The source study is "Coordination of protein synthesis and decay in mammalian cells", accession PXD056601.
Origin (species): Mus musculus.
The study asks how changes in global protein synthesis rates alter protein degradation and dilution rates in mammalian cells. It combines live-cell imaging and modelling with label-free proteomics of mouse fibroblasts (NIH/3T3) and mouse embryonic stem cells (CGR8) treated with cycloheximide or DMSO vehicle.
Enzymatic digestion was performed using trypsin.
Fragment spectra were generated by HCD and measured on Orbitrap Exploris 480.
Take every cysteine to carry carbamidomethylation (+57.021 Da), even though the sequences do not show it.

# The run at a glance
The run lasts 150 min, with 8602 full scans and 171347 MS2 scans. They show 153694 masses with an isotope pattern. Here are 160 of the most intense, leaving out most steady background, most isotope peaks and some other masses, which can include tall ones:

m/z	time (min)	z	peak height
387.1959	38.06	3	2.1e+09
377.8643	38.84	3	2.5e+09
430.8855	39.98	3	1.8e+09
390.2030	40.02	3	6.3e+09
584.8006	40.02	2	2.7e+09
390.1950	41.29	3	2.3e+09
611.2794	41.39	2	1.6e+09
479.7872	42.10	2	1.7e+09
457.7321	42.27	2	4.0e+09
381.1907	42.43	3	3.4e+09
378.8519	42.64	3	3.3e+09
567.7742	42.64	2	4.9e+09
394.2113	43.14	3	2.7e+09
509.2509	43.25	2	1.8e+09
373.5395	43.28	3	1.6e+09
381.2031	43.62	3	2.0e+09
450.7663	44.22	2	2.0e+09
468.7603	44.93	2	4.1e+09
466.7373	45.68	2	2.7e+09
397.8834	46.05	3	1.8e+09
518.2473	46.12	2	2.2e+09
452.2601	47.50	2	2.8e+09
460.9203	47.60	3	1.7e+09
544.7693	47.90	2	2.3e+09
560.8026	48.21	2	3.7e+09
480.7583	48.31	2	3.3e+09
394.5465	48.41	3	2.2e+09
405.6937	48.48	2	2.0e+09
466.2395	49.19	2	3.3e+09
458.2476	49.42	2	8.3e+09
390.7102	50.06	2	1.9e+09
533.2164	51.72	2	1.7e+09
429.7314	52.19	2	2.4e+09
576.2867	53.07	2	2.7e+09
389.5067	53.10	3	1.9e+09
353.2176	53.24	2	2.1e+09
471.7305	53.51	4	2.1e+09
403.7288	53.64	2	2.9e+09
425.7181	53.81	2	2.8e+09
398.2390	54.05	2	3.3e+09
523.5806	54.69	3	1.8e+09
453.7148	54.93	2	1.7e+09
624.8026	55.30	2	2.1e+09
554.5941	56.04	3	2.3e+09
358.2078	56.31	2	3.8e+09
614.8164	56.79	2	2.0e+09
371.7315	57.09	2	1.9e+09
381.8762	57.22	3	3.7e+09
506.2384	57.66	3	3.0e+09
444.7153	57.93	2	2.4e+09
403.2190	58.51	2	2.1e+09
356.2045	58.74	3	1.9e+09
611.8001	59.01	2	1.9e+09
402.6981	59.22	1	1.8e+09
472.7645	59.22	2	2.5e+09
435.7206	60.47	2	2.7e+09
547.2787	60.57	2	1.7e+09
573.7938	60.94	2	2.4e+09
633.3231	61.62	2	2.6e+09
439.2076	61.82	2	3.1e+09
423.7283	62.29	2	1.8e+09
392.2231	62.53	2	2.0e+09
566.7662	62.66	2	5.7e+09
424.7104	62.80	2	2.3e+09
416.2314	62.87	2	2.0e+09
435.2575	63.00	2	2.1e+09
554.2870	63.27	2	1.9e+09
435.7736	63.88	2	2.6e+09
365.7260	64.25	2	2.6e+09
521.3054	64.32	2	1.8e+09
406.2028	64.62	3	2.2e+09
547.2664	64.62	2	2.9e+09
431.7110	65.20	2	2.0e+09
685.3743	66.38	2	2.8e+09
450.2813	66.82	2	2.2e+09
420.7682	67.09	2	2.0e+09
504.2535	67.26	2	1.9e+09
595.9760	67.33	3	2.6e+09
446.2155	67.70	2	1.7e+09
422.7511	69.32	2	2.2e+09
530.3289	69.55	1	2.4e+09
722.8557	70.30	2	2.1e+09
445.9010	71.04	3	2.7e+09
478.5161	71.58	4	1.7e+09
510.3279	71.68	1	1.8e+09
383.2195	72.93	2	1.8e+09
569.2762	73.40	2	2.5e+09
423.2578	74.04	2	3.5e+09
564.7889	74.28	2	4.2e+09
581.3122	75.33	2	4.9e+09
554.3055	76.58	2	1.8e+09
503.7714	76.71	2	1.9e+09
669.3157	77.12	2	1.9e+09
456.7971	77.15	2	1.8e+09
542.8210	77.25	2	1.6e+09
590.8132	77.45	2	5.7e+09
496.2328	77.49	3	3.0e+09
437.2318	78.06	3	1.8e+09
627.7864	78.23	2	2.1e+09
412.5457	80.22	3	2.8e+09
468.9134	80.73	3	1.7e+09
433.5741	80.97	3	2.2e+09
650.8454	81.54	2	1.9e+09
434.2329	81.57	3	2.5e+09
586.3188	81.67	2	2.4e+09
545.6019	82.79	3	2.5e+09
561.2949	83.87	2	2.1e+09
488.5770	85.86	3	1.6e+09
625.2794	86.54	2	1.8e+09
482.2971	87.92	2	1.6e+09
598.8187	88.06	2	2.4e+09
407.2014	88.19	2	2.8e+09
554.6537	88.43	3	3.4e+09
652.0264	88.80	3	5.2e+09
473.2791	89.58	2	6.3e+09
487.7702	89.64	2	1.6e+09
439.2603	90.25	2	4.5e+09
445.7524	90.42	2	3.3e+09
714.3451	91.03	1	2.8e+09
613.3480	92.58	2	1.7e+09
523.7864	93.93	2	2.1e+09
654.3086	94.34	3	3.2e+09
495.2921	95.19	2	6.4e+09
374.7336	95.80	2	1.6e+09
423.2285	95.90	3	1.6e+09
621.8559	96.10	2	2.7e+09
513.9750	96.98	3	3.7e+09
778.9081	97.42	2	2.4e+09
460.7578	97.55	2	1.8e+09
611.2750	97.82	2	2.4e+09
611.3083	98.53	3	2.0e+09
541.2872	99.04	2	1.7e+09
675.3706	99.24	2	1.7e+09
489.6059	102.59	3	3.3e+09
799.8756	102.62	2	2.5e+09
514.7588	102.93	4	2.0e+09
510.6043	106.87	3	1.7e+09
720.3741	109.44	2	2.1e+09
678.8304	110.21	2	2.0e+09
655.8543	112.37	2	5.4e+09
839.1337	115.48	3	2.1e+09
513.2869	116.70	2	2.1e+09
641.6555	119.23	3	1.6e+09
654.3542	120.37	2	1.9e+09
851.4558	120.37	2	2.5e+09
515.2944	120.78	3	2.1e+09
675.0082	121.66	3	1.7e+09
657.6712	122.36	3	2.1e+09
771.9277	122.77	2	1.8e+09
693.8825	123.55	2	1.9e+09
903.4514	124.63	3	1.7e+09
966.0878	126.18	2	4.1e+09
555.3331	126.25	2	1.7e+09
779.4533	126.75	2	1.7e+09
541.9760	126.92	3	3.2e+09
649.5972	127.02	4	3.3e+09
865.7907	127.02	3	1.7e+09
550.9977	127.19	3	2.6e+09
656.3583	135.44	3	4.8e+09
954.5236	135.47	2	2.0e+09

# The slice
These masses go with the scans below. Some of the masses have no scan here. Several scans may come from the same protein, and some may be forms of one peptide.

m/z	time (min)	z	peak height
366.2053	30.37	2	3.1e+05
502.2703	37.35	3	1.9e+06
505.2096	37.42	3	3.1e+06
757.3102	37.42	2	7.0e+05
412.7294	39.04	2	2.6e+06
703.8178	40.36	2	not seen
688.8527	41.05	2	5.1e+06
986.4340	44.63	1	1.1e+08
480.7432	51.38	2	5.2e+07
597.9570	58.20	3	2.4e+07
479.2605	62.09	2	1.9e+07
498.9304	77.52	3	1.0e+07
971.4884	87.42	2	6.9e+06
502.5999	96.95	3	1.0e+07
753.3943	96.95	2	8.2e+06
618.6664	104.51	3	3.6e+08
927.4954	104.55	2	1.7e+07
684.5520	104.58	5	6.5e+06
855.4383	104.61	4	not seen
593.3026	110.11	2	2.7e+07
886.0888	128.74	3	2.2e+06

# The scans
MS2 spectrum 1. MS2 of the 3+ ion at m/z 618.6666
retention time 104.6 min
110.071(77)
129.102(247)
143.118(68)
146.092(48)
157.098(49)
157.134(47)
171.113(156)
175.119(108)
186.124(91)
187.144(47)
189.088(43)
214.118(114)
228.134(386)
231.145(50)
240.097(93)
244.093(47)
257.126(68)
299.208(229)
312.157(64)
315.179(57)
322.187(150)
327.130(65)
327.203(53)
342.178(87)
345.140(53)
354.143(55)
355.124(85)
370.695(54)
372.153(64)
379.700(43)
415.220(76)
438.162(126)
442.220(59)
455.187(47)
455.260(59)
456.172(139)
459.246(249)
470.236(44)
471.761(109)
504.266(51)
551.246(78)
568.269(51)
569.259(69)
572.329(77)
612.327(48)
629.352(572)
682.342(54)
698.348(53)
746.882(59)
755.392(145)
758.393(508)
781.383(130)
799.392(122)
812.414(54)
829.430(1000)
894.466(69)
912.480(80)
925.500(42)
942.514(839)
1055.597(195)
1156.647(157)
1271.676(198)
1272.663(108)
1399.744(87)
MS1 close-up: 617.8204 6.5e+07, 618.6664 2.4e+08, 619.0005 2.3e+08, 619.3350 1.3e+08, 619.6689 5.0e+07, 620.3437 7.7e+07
Matched peaks: 175.119 -> y(1) +R, 322.187 -> y(2) +F, 459.246 -> y(3) +H, 572.329 -> y(4) +L, 629.352 -> y(5) +G, 315.179 -> y(5)++, 758.393 -> y(6) +E, 379.700 -> y(6)++, 829.430 -> y(7) +A, 415.220 -> y(7)++, 942.514 -> y(8) +L, 471.761 -> y(8)++, 1055.597 -> y(9) +I, 1156.647 -> y(10) +T, 1271.676 -> y(11) +D, 1399.744 -> y(12) +Q, 171.113 -> b(2) +IG, 228.134 -> b(3) +G, 327.203 -> b(4) +V, 455.260 -> b(5) +Q, 698.348 -> b(7) +QD, 799.392 -> b(8) +T, 912.480 -> b(9) +I, 442.220 -> y(3)-NH3, 612.327 -> y(5)-NH3, 370.695 -> y(6)-H2O++, 755.392 -> y(13)-H2O++, 781.383 -> b(8)-H2O, 894.466 -> b(9)-H2O, 143.118 -> a(2), 299.208 -> a(4), 129.102 -> internal-GV-CO, 157.098 -> internal-GV, 214.118 -> internal-GGV, 244.093 -> internal-QD, 257.126 -> internal-QQ, 327.130 -> internal-QDT-H2O, 342.178 -> internal-GGVQ, 345.140 -> internal-QDT, 372.153 -> internal-QQD, 110.071 -> imm H
Match: IGGVQQDTILAEGLHFR
Estimated confidence: 99%

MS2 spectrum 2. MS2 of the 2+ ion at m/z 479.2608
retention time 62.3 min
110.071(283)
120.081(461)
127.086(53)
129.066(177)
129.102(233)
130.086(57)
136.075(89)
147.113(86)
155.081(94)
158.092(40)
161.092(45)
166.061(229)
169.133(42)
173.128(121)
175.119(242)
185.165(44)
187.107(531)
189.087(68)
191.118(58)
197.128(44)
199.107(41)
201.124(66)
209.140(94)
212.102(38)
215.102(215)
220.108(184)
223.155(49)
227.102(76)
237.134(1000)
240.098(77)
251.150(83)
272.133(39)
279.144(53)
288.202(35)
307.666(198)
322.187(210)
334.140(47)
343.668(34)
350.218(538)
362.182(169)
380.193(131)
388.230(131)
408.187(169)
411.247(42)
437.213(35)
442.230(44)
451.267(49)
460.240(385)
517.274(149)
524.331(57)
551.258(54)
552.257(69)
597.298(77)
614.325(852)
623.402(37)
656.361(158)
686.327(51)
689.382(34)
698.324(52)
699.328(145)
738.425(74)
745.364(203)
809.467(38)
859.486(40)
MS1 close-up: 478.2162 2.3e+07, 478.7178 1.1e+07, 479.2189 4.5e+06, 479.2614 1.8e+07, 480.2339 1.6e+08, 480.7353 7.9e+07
Matched peaks: 147.113 -> y(1) +K, 460.240 -> y(4) +PSE, 656.361 -> y(6) +PV, 189.087 -> b(2) +TS, 129.102 -> y(1)-H2O, 130.086 -> y(1)-NH3, 442.230 -> y(4)-H2O, 161.092 -> a(2)
Match: TSIPVPSEK
Estimated confidence: 55%
Likely co-fragmented peptide: DVMPEVNR (2+, m/z 480.23): 175.119 -> y(1), 215.102 -> b(2), 388.230 -> y(3), 517.274 -> y(4), 614.325 -> y(5), 745.364 -> y(6)

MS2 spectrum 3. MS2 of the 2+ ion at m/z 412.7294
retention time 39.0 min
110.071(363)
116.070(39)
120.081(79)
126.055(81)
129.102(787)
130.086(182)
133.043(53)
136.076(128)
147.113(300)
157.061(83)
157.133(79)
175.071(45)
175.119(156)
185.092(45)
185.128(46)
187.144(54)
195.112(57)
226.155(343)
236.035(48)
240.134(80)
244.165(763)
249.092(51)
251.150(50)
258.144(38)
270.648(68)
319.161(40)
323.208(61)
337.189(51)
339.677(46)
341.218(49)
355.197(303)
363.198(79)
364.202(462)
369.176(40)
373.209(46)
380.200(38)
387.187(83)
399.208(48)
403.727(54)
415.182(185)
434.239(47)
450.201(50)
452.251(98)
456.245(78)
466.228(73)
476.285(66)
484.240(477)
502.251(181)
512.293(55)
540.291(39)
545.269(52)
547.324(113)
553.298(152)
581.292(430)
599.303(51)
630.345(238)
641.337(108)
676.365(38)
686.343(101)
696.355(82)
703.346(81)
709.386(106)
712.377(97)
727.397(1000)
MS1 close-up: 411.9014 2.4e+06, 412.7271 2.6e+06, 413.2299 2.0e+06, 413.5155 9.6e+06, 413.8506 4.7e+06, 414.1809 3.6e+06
Matched peaks: 147.113 -> y(1) +K, 244.165 -> y(2) +P, 341.218 -> y(3) +P, 258.144 -> b(2) +EK, 387.187 -> b(3) +E, 484.240 -> b(4) +P, 581.292 -> b(5) +P, 339.677 -> b(6)++ +P, 129.102 -> y(1)-H2O, 130.086 -> y(1)-NH3, 226.155 -> y(2)-H2O, 323.208 -> y(3)-H2O, 240.134 -> b(2)-H2O, 369.176 -> b(3)-H2O, 466.228 -> b(4)-H2O, 456.245 -> a(4), 553.298 -> a(5), 403.727 -> precursor-H2O++, 337.189 -> internal-KEP-H2O, 355.197 -> internal-KEP, 452.251 -> internal-KEPP
Match: EKEPPPK
Estimated confidence: 95%

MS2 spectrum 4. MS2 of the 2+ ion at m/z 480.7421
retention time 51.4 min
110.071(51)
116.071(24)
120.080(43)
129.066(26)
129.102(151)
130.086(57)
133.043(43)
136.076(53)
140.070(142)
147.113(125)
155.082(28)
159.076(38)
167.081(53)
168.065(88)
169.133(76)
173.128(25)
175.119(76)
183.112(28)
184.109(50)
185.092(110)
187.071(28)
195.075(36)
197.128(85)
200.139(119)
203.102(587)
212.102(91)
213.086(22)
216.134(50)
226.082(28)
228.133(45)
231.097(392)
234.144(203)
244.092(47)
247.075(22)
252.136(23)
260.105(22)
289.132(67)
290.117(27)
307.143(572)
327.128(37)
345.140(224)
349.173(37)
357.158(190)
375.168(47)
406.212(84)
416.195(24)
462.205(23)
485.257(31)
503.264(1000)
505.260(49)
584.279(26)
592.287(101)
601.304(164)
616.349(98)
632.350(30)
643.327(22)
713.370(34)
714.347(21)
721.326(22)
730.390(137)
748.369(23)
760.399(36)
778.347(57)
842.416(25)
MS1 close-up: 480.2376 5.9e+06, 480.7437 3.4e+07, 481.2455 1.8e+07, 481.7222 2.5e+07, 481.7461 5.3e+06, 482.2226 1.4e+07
Matched peaks: 147.113 -> y(1) +K, 307.143 -> y(2) +C, 406.212 -> y(3) +V, 503.264 -> y(4) +P, 252.136 -> y(4)++, 616.349 -> y(5) +I, 730.390 -> y(6) +N, 231.097 -> b(2) +TE, 345.140 -> b(3) +N, 129.102 -> y(1)-H2O, 130.086 -> y(1)-NH3, 289.132 -> y(2)-H2O, 290.117 -> y(2)-NH3, 485.257 -> y(4)-H2O, 713.370 -> y(6)-NH3, 213.086 -> b(2)-H2O, 327.128 -> b(3)-H2O, 203.102 -> a(2), 169.133 -> internal-PV-CO, 197.128 -> internal-PV, 200.139 -> internal-NI-CO, 226.082 -> internal-EN-H2O, 228.133 -> internal-NI, 244.092 -> internal-EN, 260.105 -> internal-VC, 357.158 -> internal-PVC, 133.043 -> imm C(cam)
Match: TENIPVCK
Estimated confidence: 99%

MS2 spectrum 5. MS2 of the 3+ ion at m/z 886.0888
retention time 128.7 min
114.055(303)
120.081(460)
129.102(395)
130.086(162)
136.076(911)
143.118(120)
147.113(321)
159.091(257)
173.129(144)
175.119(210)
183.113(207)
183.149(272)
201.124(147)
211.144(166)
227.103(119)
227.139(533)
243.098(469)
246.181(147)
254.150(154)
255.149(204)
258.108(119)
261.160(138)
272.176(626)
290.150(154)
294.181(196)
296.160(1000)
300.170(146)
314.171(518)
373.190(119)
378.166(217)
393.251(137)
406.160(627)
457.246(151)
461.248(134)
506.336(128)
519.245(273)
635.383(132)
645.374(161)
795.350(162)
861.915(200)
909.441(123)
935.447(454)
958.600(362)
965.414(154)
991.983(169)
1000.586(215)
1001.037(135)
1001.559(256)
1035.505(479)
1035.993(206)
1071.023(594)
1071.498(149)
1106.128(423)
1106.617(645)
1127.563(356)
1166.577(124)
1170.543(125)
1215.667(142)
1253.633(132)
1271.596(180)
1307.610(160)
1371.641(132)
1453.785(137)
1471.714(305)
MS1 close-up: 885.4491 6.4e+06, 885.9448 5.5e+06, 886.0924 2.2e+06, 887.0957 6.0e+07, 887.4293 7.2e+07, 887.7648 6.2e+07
Matched peaks: 147.113 -> y(1) +K, 246.181 -> y(2) +V, 1166.577 -> y(10), 861.915 -> y(15)++, 935.447 -> y(16)++ +F, 1035.505 -> y(18)++ +AE, 129.102 -> y(1)-H2O, 130.086 -> y(1)-NH3, 120.081 -> imm F
Match: DTEQIAEFLEQSVKDSCEGLMVK
Estimated confidence: 90%

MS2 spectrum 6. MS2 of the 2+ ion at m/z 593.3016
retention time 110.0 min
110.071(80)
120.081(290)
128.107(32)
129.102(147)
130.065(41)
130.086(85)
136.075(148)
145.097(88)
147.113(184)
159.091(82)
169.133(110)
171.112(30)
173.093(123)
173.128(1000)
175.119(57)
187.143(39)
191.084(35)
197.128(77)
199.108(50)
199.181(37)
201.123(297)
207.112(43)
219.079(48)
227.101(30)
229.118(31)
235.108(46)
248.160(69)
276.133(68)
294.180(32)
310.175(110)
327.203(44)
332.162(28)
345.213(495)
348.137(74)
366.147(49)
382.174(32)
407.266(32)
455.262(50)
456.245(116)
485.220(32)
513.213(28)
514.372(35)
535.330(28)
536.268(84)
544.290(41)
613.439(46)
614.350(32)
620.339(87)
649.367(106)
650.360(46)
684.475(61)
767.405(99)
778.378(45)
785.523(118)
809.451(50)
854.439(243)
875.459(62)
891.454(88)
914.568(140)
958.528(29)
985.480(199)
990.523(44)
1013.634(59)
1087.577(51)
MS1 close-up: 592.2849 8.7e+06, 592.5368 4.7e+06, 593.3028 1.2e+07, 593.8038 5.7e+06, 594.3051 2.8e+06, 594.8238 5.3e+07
Matched peaks: 147.113 -> y(1) +K, 248.160 -> y(2) +T, 345.213 -> y(3) +P, 620.339 -> y(5) +FQ, 767.405 -> y(6) +F, 854.439 -> y(7) +S, 985.480 -> y(8) +M, 201.123 -> b(2) +SI, 332.162 -> b(3) +M, 129.102 -> y(1)-H2O, 130.086 -> y(1)-NH3, 327.203 -> y(3)-H2O, 455.262 -> y(4)-H2O, 456.245 -> y(4)-NH3, 173.128 -> a(2), 171.112 -> internal-PT-CO, 191.084 -> internal-MS-CO, 199.108 -> internal-PT, 207.112 -> internal-SF-CO, 219.079 -> internal-MS, 235.108 -> internal-SF, 276.133 -> internal-FQ, 348.137 -> internal-MSF-H2O, 366.147 -> internal-MSF, 382.174 -> internal-SFF, 513.213 -> internal-MSFF, 120.081 -> imm F
Match: SIMSFFQPTK
Estimated confidence: 99%
Likely co-fragmented peptide: TAVETAVLLLR (2+, m/z 593.36): 173.093 -> b(2), 175.119 -> y(1), 514.372 -> y(4), 613.439 -> y(5), 684.475 -> y(6), 785.523 -> y(7), 914.568 -> y(8), 1013.634 -> y(9)

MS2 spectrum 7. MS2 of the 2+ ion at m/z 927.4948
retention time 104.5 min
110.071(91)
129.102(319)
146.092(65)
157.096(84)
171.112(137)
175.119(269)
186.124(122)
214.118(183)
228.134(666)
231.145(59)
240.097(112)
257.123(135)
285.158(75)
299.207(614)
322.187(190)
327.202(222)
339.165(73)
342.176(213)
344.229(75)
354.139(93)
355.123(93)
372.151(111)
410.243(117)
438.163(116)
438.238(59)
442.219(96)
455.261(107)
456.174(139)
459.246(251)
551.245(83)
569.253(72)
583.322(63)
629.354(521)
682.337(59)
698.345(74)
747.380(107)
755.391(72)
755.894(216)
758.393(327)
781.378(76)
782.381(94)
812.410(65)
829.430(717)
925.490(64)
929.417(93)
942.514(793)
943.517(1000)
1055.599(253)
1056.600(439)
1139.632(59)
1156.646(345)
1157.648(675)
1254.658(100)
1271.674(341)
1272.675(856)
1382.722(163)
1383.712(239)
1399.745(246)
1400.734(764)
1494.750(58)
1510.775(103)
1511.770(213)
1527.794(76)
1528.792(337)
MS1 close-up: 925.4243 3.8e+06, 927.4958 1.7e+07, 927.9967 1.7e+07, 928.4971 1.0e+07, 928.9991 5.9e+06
The same neutral mass as scan 1, in a different charge state and at about the same time. Shared peaks include scan 1's y(3), y(5), y(6), y(7), y(8), y(9), y(10) and y(11).
Matched peaks: 175.119 -> y(1) +R, 322.187 -> y(2) +F, 459.246 -> y(3) +H, 629.354 -> y(5) +GL, 758.393 -> y(6) +E, 829.430 -> y(7) +A, 942.514 -> y(8) +L, 1055.599 -> y(9) +I, 1156.646 -> y(10) +T, 1271.674 -> y(11) +D, 1527.794 -> y(13) +QQ, 171.112 -> b(2) +IG, 228.134 -> b(3) +G, 327.202 -> b(4) +V, 455.261 -> b(5) +Q, 583.322 -> b(6) +Q, 698.345 -> b(7) +D, 442.219 -> y(3)-NH3, 812.410 -> y(7)-NH3, 925.490 -> y(8)-NH3, 1510.775 -> y(13)-NH3, 755.391 -> y(13)-H2O++, 438.238 -> b(5)-NH3, 781.378 -> b(8)-H2O, 299.207 -> a(4), 129.102 -> internal-GV-CO, 157.096 -> internal-GV, 214.118 -> internal-GGV, 257.123 -> internal-QQ, 342.176 -> internal-GGVQ, 372.151 -> internal-QQD, 110.071 -> imm H
Match: IGGVQQDTILAEGLHFR
Estimated confidence: 99%

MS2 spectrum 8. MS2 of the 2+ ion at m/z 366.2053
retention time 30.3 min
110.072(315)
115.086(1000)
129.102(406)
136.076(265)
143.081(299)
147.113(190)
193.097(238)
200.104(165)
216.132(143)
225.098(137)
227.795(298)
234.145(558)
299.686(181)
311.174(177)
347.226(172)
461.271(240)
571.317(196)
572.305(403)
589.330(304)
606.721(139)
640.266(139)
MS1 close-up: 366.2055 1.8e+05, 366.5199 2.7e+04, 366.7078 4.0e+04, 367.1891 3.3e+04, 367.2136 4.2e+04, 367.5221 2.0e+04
Matched peaks: 147.113 -> y(1) +K, 234.145 -> y(2) +S, 347.226 -> y(3) +I, 461.271 -> y(4) +N, 589.330 -> y(5) +Q, 143.081 -> b(2) +AA, 129.102 -> y(1)-H2O, 216.132 -> y(2)-H2O, 571.317 -> y(5)-H2O, 572.305 -> y(5)-NH3, 115.086 -> a(2), 200.104 -> internal-AQ
Match: AAQNISK
Estimated confidence: 99%

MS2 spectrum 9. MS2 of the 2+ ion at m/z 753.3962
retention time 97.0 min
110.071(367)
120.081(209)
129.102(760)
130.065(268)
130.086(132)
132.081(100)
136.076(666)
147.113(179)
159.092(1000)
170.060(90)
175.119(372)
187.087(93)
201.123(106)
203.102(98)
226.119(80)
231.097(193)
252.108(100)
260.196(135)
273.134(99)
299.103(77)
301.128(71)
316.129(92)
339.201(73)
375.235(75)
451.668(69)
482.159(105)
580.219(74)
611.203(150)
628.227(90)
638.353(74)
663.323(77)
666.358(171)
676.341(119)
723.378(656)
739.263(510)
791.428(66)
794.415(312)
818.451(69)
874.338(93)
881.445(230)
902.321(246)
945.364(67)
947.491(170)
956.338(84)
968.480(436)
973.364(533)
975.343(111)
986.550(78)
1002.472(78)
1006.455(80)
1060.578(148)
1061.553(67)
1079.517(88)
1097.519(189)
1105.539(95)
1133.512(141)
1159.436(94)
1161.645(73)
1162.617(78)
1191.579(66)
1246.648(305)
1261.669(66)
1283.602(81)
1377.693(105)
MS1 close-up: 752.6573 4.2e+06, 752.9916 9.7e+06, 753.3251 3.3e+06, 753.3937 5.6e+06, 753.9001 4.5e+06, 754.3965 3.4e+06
Matched peaks: 147.113 -> y(1) +K, 260.196 -> y(2) +L, 818.451 -> y(7), 947.491 -> y(8) +E, 1060.578 -> y(9) +L, 1246.648 -> y(10) +W, 1377.693 -> y(11) +M, 1002.472 -> b(8), 1133.512 -> b(9) +M, 129.102 -> y(1)-H2O, 130.086 -> y(1)-NH3, 159.092 -> imm W
Match: KMWLEEQGMILK
Estimated confidence: 99%

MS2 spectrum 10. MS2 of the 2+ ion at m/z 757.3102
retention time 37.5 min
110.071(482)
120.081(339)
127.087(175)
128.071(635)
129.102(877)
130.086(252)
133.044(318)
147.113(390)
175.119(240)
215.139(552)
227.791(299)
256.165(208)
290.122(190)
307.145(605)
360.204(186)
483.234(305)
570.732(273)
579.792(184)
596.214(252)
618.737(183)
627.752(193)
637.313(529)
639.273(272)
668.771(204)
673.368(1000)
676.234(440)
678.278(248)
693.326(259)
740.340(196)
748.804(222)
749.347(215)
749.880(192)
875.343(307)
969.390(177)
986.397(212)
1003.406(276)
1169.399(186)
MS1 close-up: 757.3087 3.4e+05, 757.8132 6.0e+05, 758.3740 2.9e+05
Matched peaks: 147.113 -> y(1) +K, 307.145 -> y(2) +C, 875.343 -> y(7), 1003.406 -> y(8) +Q, 570.732 -> y(9)++ +H, 627.752 -> y(11)++ +GG, 678.278 -> y(12)++ +T, 129.102 -> y(1)-H2O, 130.086 -> y(1)-NH3, 290.122 -> y(2)-NH3, 748.804 -> precursor-NH3++, 110.071 -> imm H, 120.081 -> imm F, 133.044 -> imm C(cam)
Match: ASTGGHQSSCSFCK
Estimated confidence: 99%

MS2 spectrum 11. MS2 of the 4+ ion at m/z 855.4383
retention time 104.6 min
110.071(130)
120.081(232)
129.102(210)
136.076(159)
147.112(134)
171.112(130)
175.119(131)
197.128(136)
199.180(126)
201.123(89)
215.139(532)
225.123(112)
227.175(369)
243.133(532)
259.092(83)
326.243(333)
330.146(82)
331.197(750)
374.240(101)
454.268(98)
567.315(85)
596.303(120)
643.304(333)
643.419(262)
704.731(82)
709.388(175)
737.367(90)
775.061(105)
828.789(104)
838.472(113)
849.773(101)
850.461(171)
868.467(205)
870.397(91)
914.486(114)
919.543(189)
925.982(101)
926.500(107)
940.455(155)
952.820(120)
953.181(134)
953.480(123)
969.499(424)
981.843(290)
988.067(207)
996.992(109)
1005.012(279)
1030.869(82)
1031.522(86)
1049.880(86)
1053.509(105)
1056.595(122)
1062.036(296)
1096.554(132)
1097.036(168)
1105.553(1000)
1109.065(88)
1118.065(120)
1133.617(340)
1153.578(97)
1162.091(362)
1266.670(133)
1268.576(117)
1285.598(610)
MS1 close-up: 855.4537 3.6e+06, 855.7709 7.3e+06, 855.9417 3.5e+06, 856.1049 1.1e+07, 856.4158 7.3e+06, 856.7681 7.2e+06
Matched peaks: 175.119 -> y(1) +R, 919.543 -> y(16)++, 988.067 -> y(17)++ +H, 1056.595 -> y(18)++ +H, 704.731 -> y(18)+++, 914.486 -> y(23)+++, 952.820 -> y(24)+++ +D, 981.843 -> y(25)+++ +S, 1030.869 -> y(26)+++ +F, 1049.880 -> y(27)+++ +G, 171.112 -> b(2) +LG, 110.071 -> imm H, 120.081 -> imm F, 136.076 -> imm Y
Match: LGTGFSDEELEEHHQSLQALVLPTPRPYVR
Estimated confidence: 90%

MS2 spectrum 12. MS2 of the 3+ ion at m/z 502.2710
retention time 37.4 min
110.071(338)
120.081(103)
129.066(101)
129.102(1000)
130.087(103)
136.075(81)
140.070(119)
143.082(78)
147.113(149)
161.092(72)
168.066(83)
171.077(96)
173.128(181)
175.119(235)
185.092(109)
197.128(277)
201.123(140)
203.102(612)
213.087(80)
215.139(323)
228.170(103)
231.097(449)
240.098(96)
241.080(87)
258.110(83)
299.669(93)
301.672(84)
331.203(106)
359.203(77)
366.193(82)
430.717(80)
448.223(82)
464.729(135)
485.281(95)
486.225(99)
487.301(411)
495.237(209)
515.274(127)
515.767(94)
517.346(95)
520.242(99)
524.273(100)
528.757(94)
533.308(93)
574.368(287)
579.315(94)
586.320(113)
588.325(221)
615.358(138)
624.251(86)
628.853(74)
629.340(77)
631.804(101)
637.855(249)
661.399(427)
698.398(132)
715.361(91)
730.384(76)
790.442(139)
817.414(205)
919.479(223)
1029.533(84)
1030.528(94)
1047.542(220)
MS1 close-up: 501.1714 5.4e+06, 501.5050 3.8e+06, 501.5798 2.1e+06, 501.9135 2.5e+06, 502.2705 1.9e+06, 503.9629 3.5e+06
Matched peaks: 147.113 -> y(1) +K, 517.346 -> y(4) +TLR, 574.368 -> y(5) +G, 661.399 -> y(6) +S, 331.203 -> y(6)++, 790.442 -> y(7) +E, 919.479 -> y(8) +E, 1047.542 -> y(9) +Q, 524.273 -> y(9)++, 588.325 -> y(10)++ +K, 637.855 -> y(11)++ +V, 231.097 -> b(2) +TE, 586.320 -> b(5) +VKQ, 715.361 -> b(6) +E, 129.102 -> y(1)-H2O, 130.087 -> y(1)-NH3, 1029.533 -> y(9)-H2O, 515.274 -> y(9)-H2O++, 579.315 -> y(10)-H2O++, 628.853 -> y(11)-H2O++, 629.340 -> y(11)-NH3++, 213.087 -> b(2)-H2O, 203.102 -> a(2), 197.128 -> internal-TL-H2O, 215.139 -> internal-TL, 228.170 -> internal-VK, 240.098 -> internal-QE-H2O, 258.110 -> internal-QE, 1030.528 -> y(9)-H2O 13C
Match: TEVKQEESGTLRK
Estimated confidence: 99%

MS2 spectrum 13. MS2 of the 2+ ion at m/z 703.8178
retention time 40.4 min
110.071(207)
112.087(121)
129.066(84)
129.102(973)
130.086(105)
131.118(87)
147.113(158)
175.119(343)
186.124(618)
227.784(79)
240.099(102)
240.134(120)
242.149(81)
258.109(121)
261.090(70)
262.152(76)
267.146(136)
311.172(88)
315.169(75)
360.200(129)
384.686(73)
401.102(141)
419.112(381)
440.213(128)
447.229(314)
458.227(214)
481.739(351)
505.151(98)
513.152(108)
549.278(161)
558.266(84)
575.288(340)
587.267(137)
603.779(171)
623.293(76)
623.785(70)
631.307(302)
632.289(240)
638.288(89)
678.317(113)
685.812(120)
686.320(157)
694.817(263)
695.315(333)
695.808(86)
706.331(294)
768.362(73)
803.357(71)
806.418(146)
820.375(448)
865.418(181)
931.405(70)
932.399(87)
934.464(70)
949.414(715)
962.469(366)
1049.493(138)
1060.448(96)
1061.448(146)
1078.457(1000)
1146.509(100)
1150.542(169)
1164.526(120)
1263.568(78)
Matched peaks: 175.119 -> y(1) +R, 360.200 -> y(3) +AN, 447.229 -> y(4) +S, 575.288 -> y(5) +Q, 706.331 -> y(6) +M, 820.375 -> y(7) +N, 949.414 -> y(8) +E, 1078.457 -> y(9) +E, 603.779 -> y(10)++ +K, 1263.568 -> y(11) +G, 632.289 -> y(11)++, 458.227 -> b(4), 587.267 -> b(5) +E, 558.266 -> y(5)-NH3, 931.405 -> y(8)-H2O, 1060.448 -> y(9)-H2O, 311.172 -> b(3)-H2O, 440.213 -> b(4)-H2O, 694.817 -> precursor-H2O++, 186.124 -> internal-GK, 112.087 -> imm R-NH3, 695.315 -> precursor-H2O++ 13C
Match: [+42.0106]-TGKEENMQSANR
Estimated confidence: 99%
Likely co-fragmented peptide: EQTSPPHPEETR (2+, m/z 704.32): 258.109 -> b(2), 631.307 -> y(5), 768.362 -> y(6), 865.418 -> y(7), 962.469 -> y(8), 1049.493 -> y(9), 1150.542 -> y(10)

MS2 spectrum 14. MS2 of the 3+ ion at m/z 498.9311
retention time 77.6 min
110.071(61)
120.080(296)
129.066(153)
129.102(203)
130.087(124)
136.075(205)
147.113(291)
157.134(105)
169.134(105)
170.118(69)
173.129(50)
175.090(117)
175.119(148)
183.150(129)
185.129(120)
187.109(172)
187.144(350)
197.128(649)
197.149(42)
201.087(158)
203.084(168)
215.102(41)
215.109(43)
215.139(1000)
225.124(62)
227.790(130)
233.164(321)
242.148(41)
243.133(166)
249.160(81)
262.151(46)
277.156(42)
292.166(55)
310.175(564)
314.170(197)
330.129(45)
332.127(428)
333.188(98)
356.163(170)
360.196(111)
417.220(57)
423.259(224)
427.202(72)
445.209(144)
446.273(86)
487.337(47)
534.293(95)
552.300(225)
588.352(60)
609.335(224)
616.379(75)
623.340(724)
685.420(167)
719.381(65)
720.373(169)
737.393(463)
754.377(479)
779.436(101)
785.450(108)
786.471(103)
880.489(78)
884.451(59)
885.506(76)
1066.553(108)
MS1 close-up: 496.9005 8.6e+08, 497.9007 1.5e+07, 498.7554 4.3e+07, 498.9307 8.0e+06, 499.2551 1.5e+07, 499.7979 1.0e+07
Matched peaks: 175.119 -> y(1) +R, 487.337 -> y(4) +IAK, 616.379 -> y(5) +E, 779.436 -> y(6) +Y, 880.489 -> y(7) +T, 1066.553 -> y(9) +DA, 215.139 -> b(2) +TL, 197.128 -> b(2)-H2O, 187.144 -> a(2), 314.170 -> internal-EIA, 330.129 -> internal-DVD, 136.075 -> imm Y
Match: TLDVDATYEIAKR
Estimated confidence: 95%
Likely co-fragmented peptide: EIMAEIYK (2+, m/z 498.76): 147.113 -> y(1), 243.133 -> b(2), 310.175 -> y(2), 423.259 -> y(3), 445.209 -> b(4), 552.300 -> y(4), 623.340 -> y(5), 754.377 -> y(6)

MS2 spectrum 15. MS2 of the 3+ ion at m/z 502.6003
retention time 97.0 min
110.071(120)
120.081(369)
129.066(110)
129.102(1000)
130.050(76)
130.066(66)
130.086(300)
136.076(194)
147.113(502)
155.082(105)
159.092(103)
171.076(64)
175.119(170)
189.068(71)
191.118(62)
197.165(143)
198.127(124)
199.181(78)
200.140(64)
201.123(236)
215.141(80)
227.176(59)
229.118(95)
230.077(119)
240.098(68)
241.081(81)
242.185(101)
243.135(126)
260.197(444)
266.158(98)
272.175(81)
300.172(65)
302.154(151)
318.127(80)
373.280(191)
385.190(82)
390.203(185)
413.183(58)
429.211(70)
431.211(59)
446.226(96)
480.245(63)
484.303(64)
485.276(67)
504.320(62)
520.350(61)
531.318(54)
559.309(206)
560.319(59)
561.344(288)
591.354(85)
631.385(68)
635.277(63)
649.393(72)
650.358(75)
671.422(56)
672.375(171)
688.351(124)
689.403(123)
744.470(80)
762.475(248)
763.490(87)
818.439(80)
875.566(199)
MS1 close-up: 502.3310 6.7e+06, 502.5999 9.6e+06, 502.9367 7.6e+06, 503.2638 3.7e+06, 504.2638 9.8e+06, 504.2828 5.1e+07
The same neutral mass as scan 9, in a different charge state and at about the same time. The peaks in common include that scan's y(1), y(2) and y(7).
Matched peaks: 147.113 -> y(1) +K, 260.197 -> y(2) +L, 373.280 -> y(3) +I, 504.320 -> y(4) +M, 561.344 -> y(5) +G, 689.403 -> y(6) +Q, 818.439 -> y(7) +E, 446.226 -> b(3) +KMW, 559.309 -> b(4) +L, 688.351 -> b(5) +E, 129.102 -> y(1)-H2O, 130.086 -> y(1)-NH3, 672.375 -> y(6)-NH3, 302.154 -> internal-GMI, 429.211 -> internal-WLE, 431.211 -> internal-MWL, 159.092 -> imm W
Match: KMWLEEQGMILK
Estimated confidence: 99%
Likely co-fragmented peptide: KLIEFLLK (2+, m/z 502.33): 242.185 -> b(2), 520.350 -> y(4), 631.385 -> b(5), 649.393 -> y(5), 744.470 -> b(6), 762.475 -> y(6), 875.566 -> y(7)

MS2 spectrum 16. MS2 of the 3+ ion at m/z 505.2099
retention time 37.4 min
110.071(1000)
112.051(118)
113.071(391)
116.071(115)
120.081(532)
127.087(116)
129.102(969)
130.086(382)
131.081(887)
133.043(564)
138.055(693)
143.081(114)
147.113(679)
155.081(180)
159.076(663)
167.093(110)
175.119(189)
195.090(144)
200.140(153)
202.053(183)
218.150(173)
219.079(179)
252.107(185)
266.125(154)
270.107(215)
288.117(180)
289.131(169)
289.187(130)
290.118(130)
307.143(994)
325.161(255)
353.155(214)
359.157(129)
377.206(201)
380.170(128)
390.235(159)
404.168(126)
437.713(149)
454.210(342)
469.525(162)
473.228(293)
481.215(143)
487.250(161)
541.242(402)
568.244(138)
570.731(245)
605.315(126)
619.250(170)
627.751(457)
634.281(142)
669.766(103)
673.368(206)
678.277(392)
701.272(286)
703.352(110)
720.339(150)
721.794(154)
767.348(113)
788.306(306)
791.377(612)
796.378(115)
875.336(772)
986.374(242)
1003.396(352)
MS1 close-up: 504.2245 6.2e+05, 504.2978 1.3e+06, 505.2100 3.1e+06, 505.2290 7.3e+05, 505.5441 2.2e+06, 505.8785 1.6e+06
The same neutral mass as scan 10, in a different charge state and at about the same time. Shared peaks include scan 10's y(1), y(2), y(7), y(8), y(9)++, y(11)++ and y(12)++.
Matched peaks: 147.113 -> y(1) +K, 307.143 -> y(2) +C, 454.210 -> y(3) +F, 541.242 -> y(4) +S, 701.272 -> y(5) +C, 788.306 -> y(6) +S, 875.336 -> y(7) +S, 1003.396 -> y(8) +Q, 570.731 -> y(9)++ +H, 627.751 -> y(11)++ +GG, 678.277 -> y(12)++ +T, 721.794 -> y(13)++ +S, 159.076 -> b(2) +AS, 129.102 -> y(1)-H2O, 130.086 -> y(1)-NH3, 289.131 -> y(2)-H2O, 290.118 -> y(2)-NH3, 986.374 -> y(8)-NH3, 669.766 -> y(12)-NH3++, 131.081 -> a(2), 167.093 -> internal-GH-CO, 195.090 -> internal-GH, 252.107 -> internal-GGH, 266.125 -> internal-HQ, 353.155 -> internal-HQS, 380.170 -> internal-GGHQ, 110.071 -> imm H, 120.081 -> imm F, 133.043 -> imm C(cam)
Match: ASTGGHQSSCSFCK
Estimated confidence: 99%
Likely co-fragmented peptide: AM[+15.9949]ADEVTEK (2+, m/z 505.23): 219.079 -> b(2), 377.206 -> y(3), 605.315 -> y(5), 720.339 -> y(6), 791.377 -> y(7)

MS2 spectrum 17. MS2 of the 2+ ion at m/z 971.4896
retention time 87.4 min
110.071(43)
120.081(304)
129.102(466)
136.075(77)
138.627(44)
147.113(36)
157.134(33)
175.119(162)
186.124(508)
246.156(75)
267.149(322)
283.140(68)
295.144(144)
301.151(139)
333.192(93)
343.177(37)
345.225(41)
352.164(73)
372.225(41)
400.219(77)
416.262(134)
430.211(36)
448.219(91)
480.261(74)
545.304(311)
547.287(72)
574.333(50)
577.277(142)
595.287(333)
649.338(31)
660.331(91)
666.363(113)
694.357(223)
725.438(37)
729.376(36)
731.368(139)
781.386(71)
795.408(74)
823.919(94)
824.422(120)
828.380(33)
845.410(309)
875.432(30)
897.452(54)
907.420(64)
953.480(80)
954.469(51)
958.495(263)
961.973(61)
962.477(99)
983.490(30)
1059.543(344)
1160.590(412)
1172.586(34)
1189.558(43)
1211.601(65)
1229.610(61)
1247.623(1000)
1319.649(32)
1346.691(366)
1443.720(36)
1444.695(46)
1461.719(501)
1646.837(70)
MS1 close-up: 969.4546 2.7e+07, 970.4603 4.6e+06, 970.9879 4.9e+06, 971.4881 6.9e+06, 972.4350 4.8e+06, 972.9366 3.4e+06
Matched peaks: none
Match: no peptide assigned

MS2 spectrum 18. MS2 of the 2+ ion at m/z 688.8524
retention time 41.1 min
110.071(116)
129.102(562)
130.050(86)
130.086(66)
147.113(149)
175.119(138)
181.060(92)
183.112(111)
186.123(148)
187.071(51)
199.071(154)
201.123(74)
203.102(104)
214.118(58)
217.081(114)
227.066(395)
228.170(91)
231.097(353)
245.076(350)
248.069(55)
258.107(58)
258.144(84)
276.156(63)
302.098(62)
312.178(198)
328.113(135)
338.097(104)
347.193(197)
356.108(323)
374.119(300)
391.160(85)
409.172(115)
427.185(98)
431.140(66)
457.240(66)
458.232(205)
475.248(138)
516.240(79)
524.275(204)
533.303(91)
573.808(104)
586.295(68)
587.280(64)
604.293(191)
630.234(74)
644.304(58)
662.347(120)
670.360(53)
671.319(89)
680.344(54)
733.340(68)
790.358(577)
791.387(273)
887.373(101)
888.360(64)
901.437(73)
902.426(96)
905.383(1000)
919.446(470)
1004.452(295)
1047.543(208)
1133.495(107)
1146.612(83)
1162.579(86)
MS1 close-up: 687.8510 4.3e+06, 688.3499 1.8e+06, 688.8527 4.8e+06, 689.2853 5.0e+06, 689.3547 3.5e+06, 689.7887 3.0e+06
Compared with scan 12, this peptide measures about 128.10 Da lighter. Recurring here: that scan's b(2). Shifted by that mass, divided by the ion's charge: scan 12's y(6) to 533.303 (y(5) here), y(7) to 662.347 (y(6) here), y(8) to 791.387 (y(7) here), y(9) to 919.446 (y(8) here), y(10)++ to 524.275 (y(9)++ here).
Matched peaks: 175.119 -> y(1) +R, 533.303 -> y(5), 662.347 -> y(6) +E, 791.387 -> y(7) +E, 919.446 -> y(8) +Q, 1047.543 -> y(9) +K, 524.275 -> y(9)++, 1146.612 -> y(10) +V, 573.808 -> y(10)++, 231.097 -> b(2) +TE, 901.437 -> y(8)-H2O, 902.426 -> y(8)-NH3, 203.102 -> a(2), 680.344 -> precursor-NH3++
Match: TEVKQEESGTLR
Estimated confidence: 99%
Likely co-fragmented peptide: EDEVDGEEQAEK (2+, m/z 689.29): 147.113 -> y(1), 245.076 -> b(2), 276.156 -> y(2), 347.193 -> y(3), 374.119 -> b(3), 475.248 -> y(4), 604.293 -> y(5), 733.340 -> y(6), 790.358 -> y(7), 905.383 -> y(8), 1004.452 -> y(9), 1133.495 -> y(10)

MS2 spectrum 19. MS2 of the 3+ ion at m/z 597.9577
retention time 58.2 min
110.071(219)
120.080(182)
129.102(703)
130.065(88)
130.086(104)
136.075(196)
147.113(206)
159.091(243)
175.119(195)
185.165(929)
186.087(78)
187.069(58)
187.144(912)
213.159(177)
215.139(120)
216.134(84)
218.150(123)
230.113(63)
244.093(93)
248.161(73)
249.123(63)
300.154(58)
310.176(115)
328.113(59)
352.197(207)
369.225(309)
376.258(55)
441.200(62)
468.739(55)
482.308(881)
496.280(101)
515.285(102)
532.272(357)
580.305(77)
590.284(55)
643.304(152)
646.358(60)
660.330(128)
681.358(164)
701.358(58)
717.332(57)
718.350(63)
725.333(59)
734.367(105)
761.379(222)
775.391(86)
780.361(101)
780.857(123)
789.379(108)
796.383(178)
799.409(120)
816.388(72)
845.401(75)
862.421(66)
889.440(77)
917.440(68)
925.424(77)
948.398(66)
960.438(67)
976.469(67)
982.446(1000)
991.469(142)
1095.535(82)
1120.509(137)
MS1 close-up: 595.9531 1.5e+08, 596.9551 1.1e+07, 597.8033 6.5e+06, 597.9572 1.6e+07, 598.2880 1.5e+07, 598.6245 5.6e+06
Matched peaks: 147.113 -> y(1) +K, 248.161 -> y(2) +T, 376.258 -> y(3) +K, 734.367 -> y(6) +NED, 862.421 -> y(7) +Q, 991.469 -> y(8) +E, 1120.509 -> y(9) +E, 725.333 -> y(12)++ +DTL, 215.139 -> b(2) +TI, 129.102 -> y(1)-H2O, 130.086 -> y(1)-NH3, 717.332 -> y(6)-NH3, 845.401 -> y(7)-NH3, 780.361 -> y(13)-H2O++, 780.857 -> y(13)-NH3++, 441.200 -> b(4)-NH3, 187.144 -> a(2)
Match: TIQDTLEEQNEDKTK
Estimated confidence: 99%
Likely co-fragmented peptide: SKGELWDSGATQGQEAK (3+, m/z 597.96): 216.134 -> b(2), 218.150 -> y(2), 515.285 -> b(5), 532.272 -> y(5), 660.330 -> y(6), 701.358 -> b(6), 761.379 -> y(7), 816.388 -> b(7), 889.440 -> y(9), 960.438 -> b(9), 976.469 -> y(10)

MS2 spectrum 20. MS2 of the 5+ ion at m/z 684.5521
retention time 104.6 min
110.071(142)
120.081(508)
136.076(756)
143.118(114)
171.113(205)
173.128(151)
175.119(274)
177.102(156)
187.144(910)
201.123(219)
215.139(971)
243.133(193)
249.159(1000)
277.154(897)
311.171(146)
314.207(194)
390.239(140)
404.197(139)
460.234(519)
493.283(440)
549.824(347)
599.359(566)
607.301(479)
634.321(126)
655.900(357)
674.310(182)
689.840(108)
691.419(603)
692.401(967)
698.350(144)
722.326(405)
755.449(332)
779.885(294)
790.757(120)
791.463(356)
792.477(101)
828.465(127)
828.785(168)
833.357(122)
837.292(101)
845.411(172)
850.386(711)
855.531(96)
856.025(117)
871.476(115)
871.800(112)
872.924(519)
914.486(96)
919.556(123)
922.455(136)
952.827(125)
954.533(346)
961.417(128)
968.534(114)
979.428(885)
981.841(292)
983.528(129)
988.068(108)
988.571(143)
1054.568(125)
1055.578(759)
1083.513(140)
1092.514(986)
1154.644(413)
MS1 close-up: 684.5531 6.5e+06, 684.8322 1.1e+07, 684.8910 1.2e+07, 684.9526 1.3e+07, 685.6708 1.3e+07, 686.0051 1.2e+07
Same neutral mass as scan 11, in a different charge state and at about the same time. The peaks in common include that scan's b(2), y(1), y(17)++, y(23)+++, y(24)+++ and y(25)+++.
Matched peaks: 175.119 -> y(1) +R, 493.283 -> y(8)++, 549.824 -> y(9)++ +L, 599.359 -> y(10)++ +V, 655.900 -> y(11)++ +L, 691.419 -> y(12)++ +A, 755.449 -> y(13)++ +Q, 988.068 -> y(17)++, 790.757 -> y(20)+++ +EEH, 871.476 -> y(22)+++ +EL, 914.486 -> y(23)+++ +E, 952.827 -> y(24)+++ +D, 981.841 -> y(25)+++ +S, 171.113 -> b(2) +LG, 968.534 -> y(8)-NH3, 311.171 -> b(4)-H2O, 143.118 -> a(2), 110.071 -> imm H, 120.081 -> imm F, 136.076 -> imm Y, 988.571 -> y(17)++ 13C
Match: LGTGFSDEELEEHHQSLQALVLPTPRPYVR
Estimated confidence: 99%
Likely co-fragmented peptide: YLLEQDFPGMR (2+, m/z 684.83): 277.154 -> b(2), 390.239 -> b(3), 460.234 -> y(4), 607.301 -> y(5), 722.326 -> y(6), 850.386 -> y(7), 979.428 -> y(8), 1092.514 -> y(9)

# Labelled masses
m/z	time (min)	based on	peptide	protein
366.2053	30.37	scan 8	AAQNISK	Phb2
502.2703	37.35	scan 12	TEVKQEESGTLRK	Lig1
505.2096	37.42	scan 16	ASTGGHQSSCSFCK	Rbm6
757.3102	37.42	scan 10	ASTGGHQSSCSFCK	Rbm6
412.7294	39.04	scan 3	EKEPPPK	Lig1
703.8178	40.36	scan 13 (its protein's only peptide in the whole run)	[+42.0106]-TGKEENMQSANR	Pex2 (rests on one peptide)
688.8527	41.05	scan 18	TEVKQEESGTLR	Lig1
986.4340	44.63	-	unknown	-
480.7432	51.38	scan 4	TENIPVCK	Lig1
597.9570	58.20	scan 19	TIQDTLEEQNEDKTK	Lig1
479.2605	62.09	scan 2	TSIPVPSEK (uncertain)	Rbm6, if the peptide is right
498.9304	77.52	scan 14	TLDVDATYEIAKR	Lig1
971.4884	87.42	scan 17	unknown	-
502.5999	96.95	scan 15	KMWLEEQGMILK	Lig1
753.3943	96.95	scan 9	KMWLEEQGMILK	Lig1
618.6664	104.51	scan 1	IGGVQQDTILAEGLHFR	Phb2
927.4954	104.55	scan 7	IGGVQQDTILAEGLHFR	Phb2
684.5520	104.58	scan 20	LGTGFSDEELEEHHQSLQALVLPTPRPYVR	Lig1
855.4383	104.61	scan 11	LGTGFSDEELEEHHQSLQALVLPTPRPYVR	Lig1
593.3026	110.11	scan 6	SIMSFFQPTK	Lig1
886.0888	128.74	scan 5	DTEQIAEFLEQSVKDSCEGLMVK	Lig1

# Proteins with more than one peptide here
- Scans 1, 7 and 8: 2 peptides of Prohibitin-2 (Phb2, O35129). These scans cover residues 55-71 and 256-262 of its 299 residues.
- Scans 3, 4, 5, 6, 9, 11, 12, 14, 15, 18, 19 and 20: 10 peptides of DNA ligase 1 (Lig1, P37913). These scans cover residues 4-13, 30-36, 132-146, 197-204, 240-252, 491-502, 701-736 and 794-823 of its 916 residues.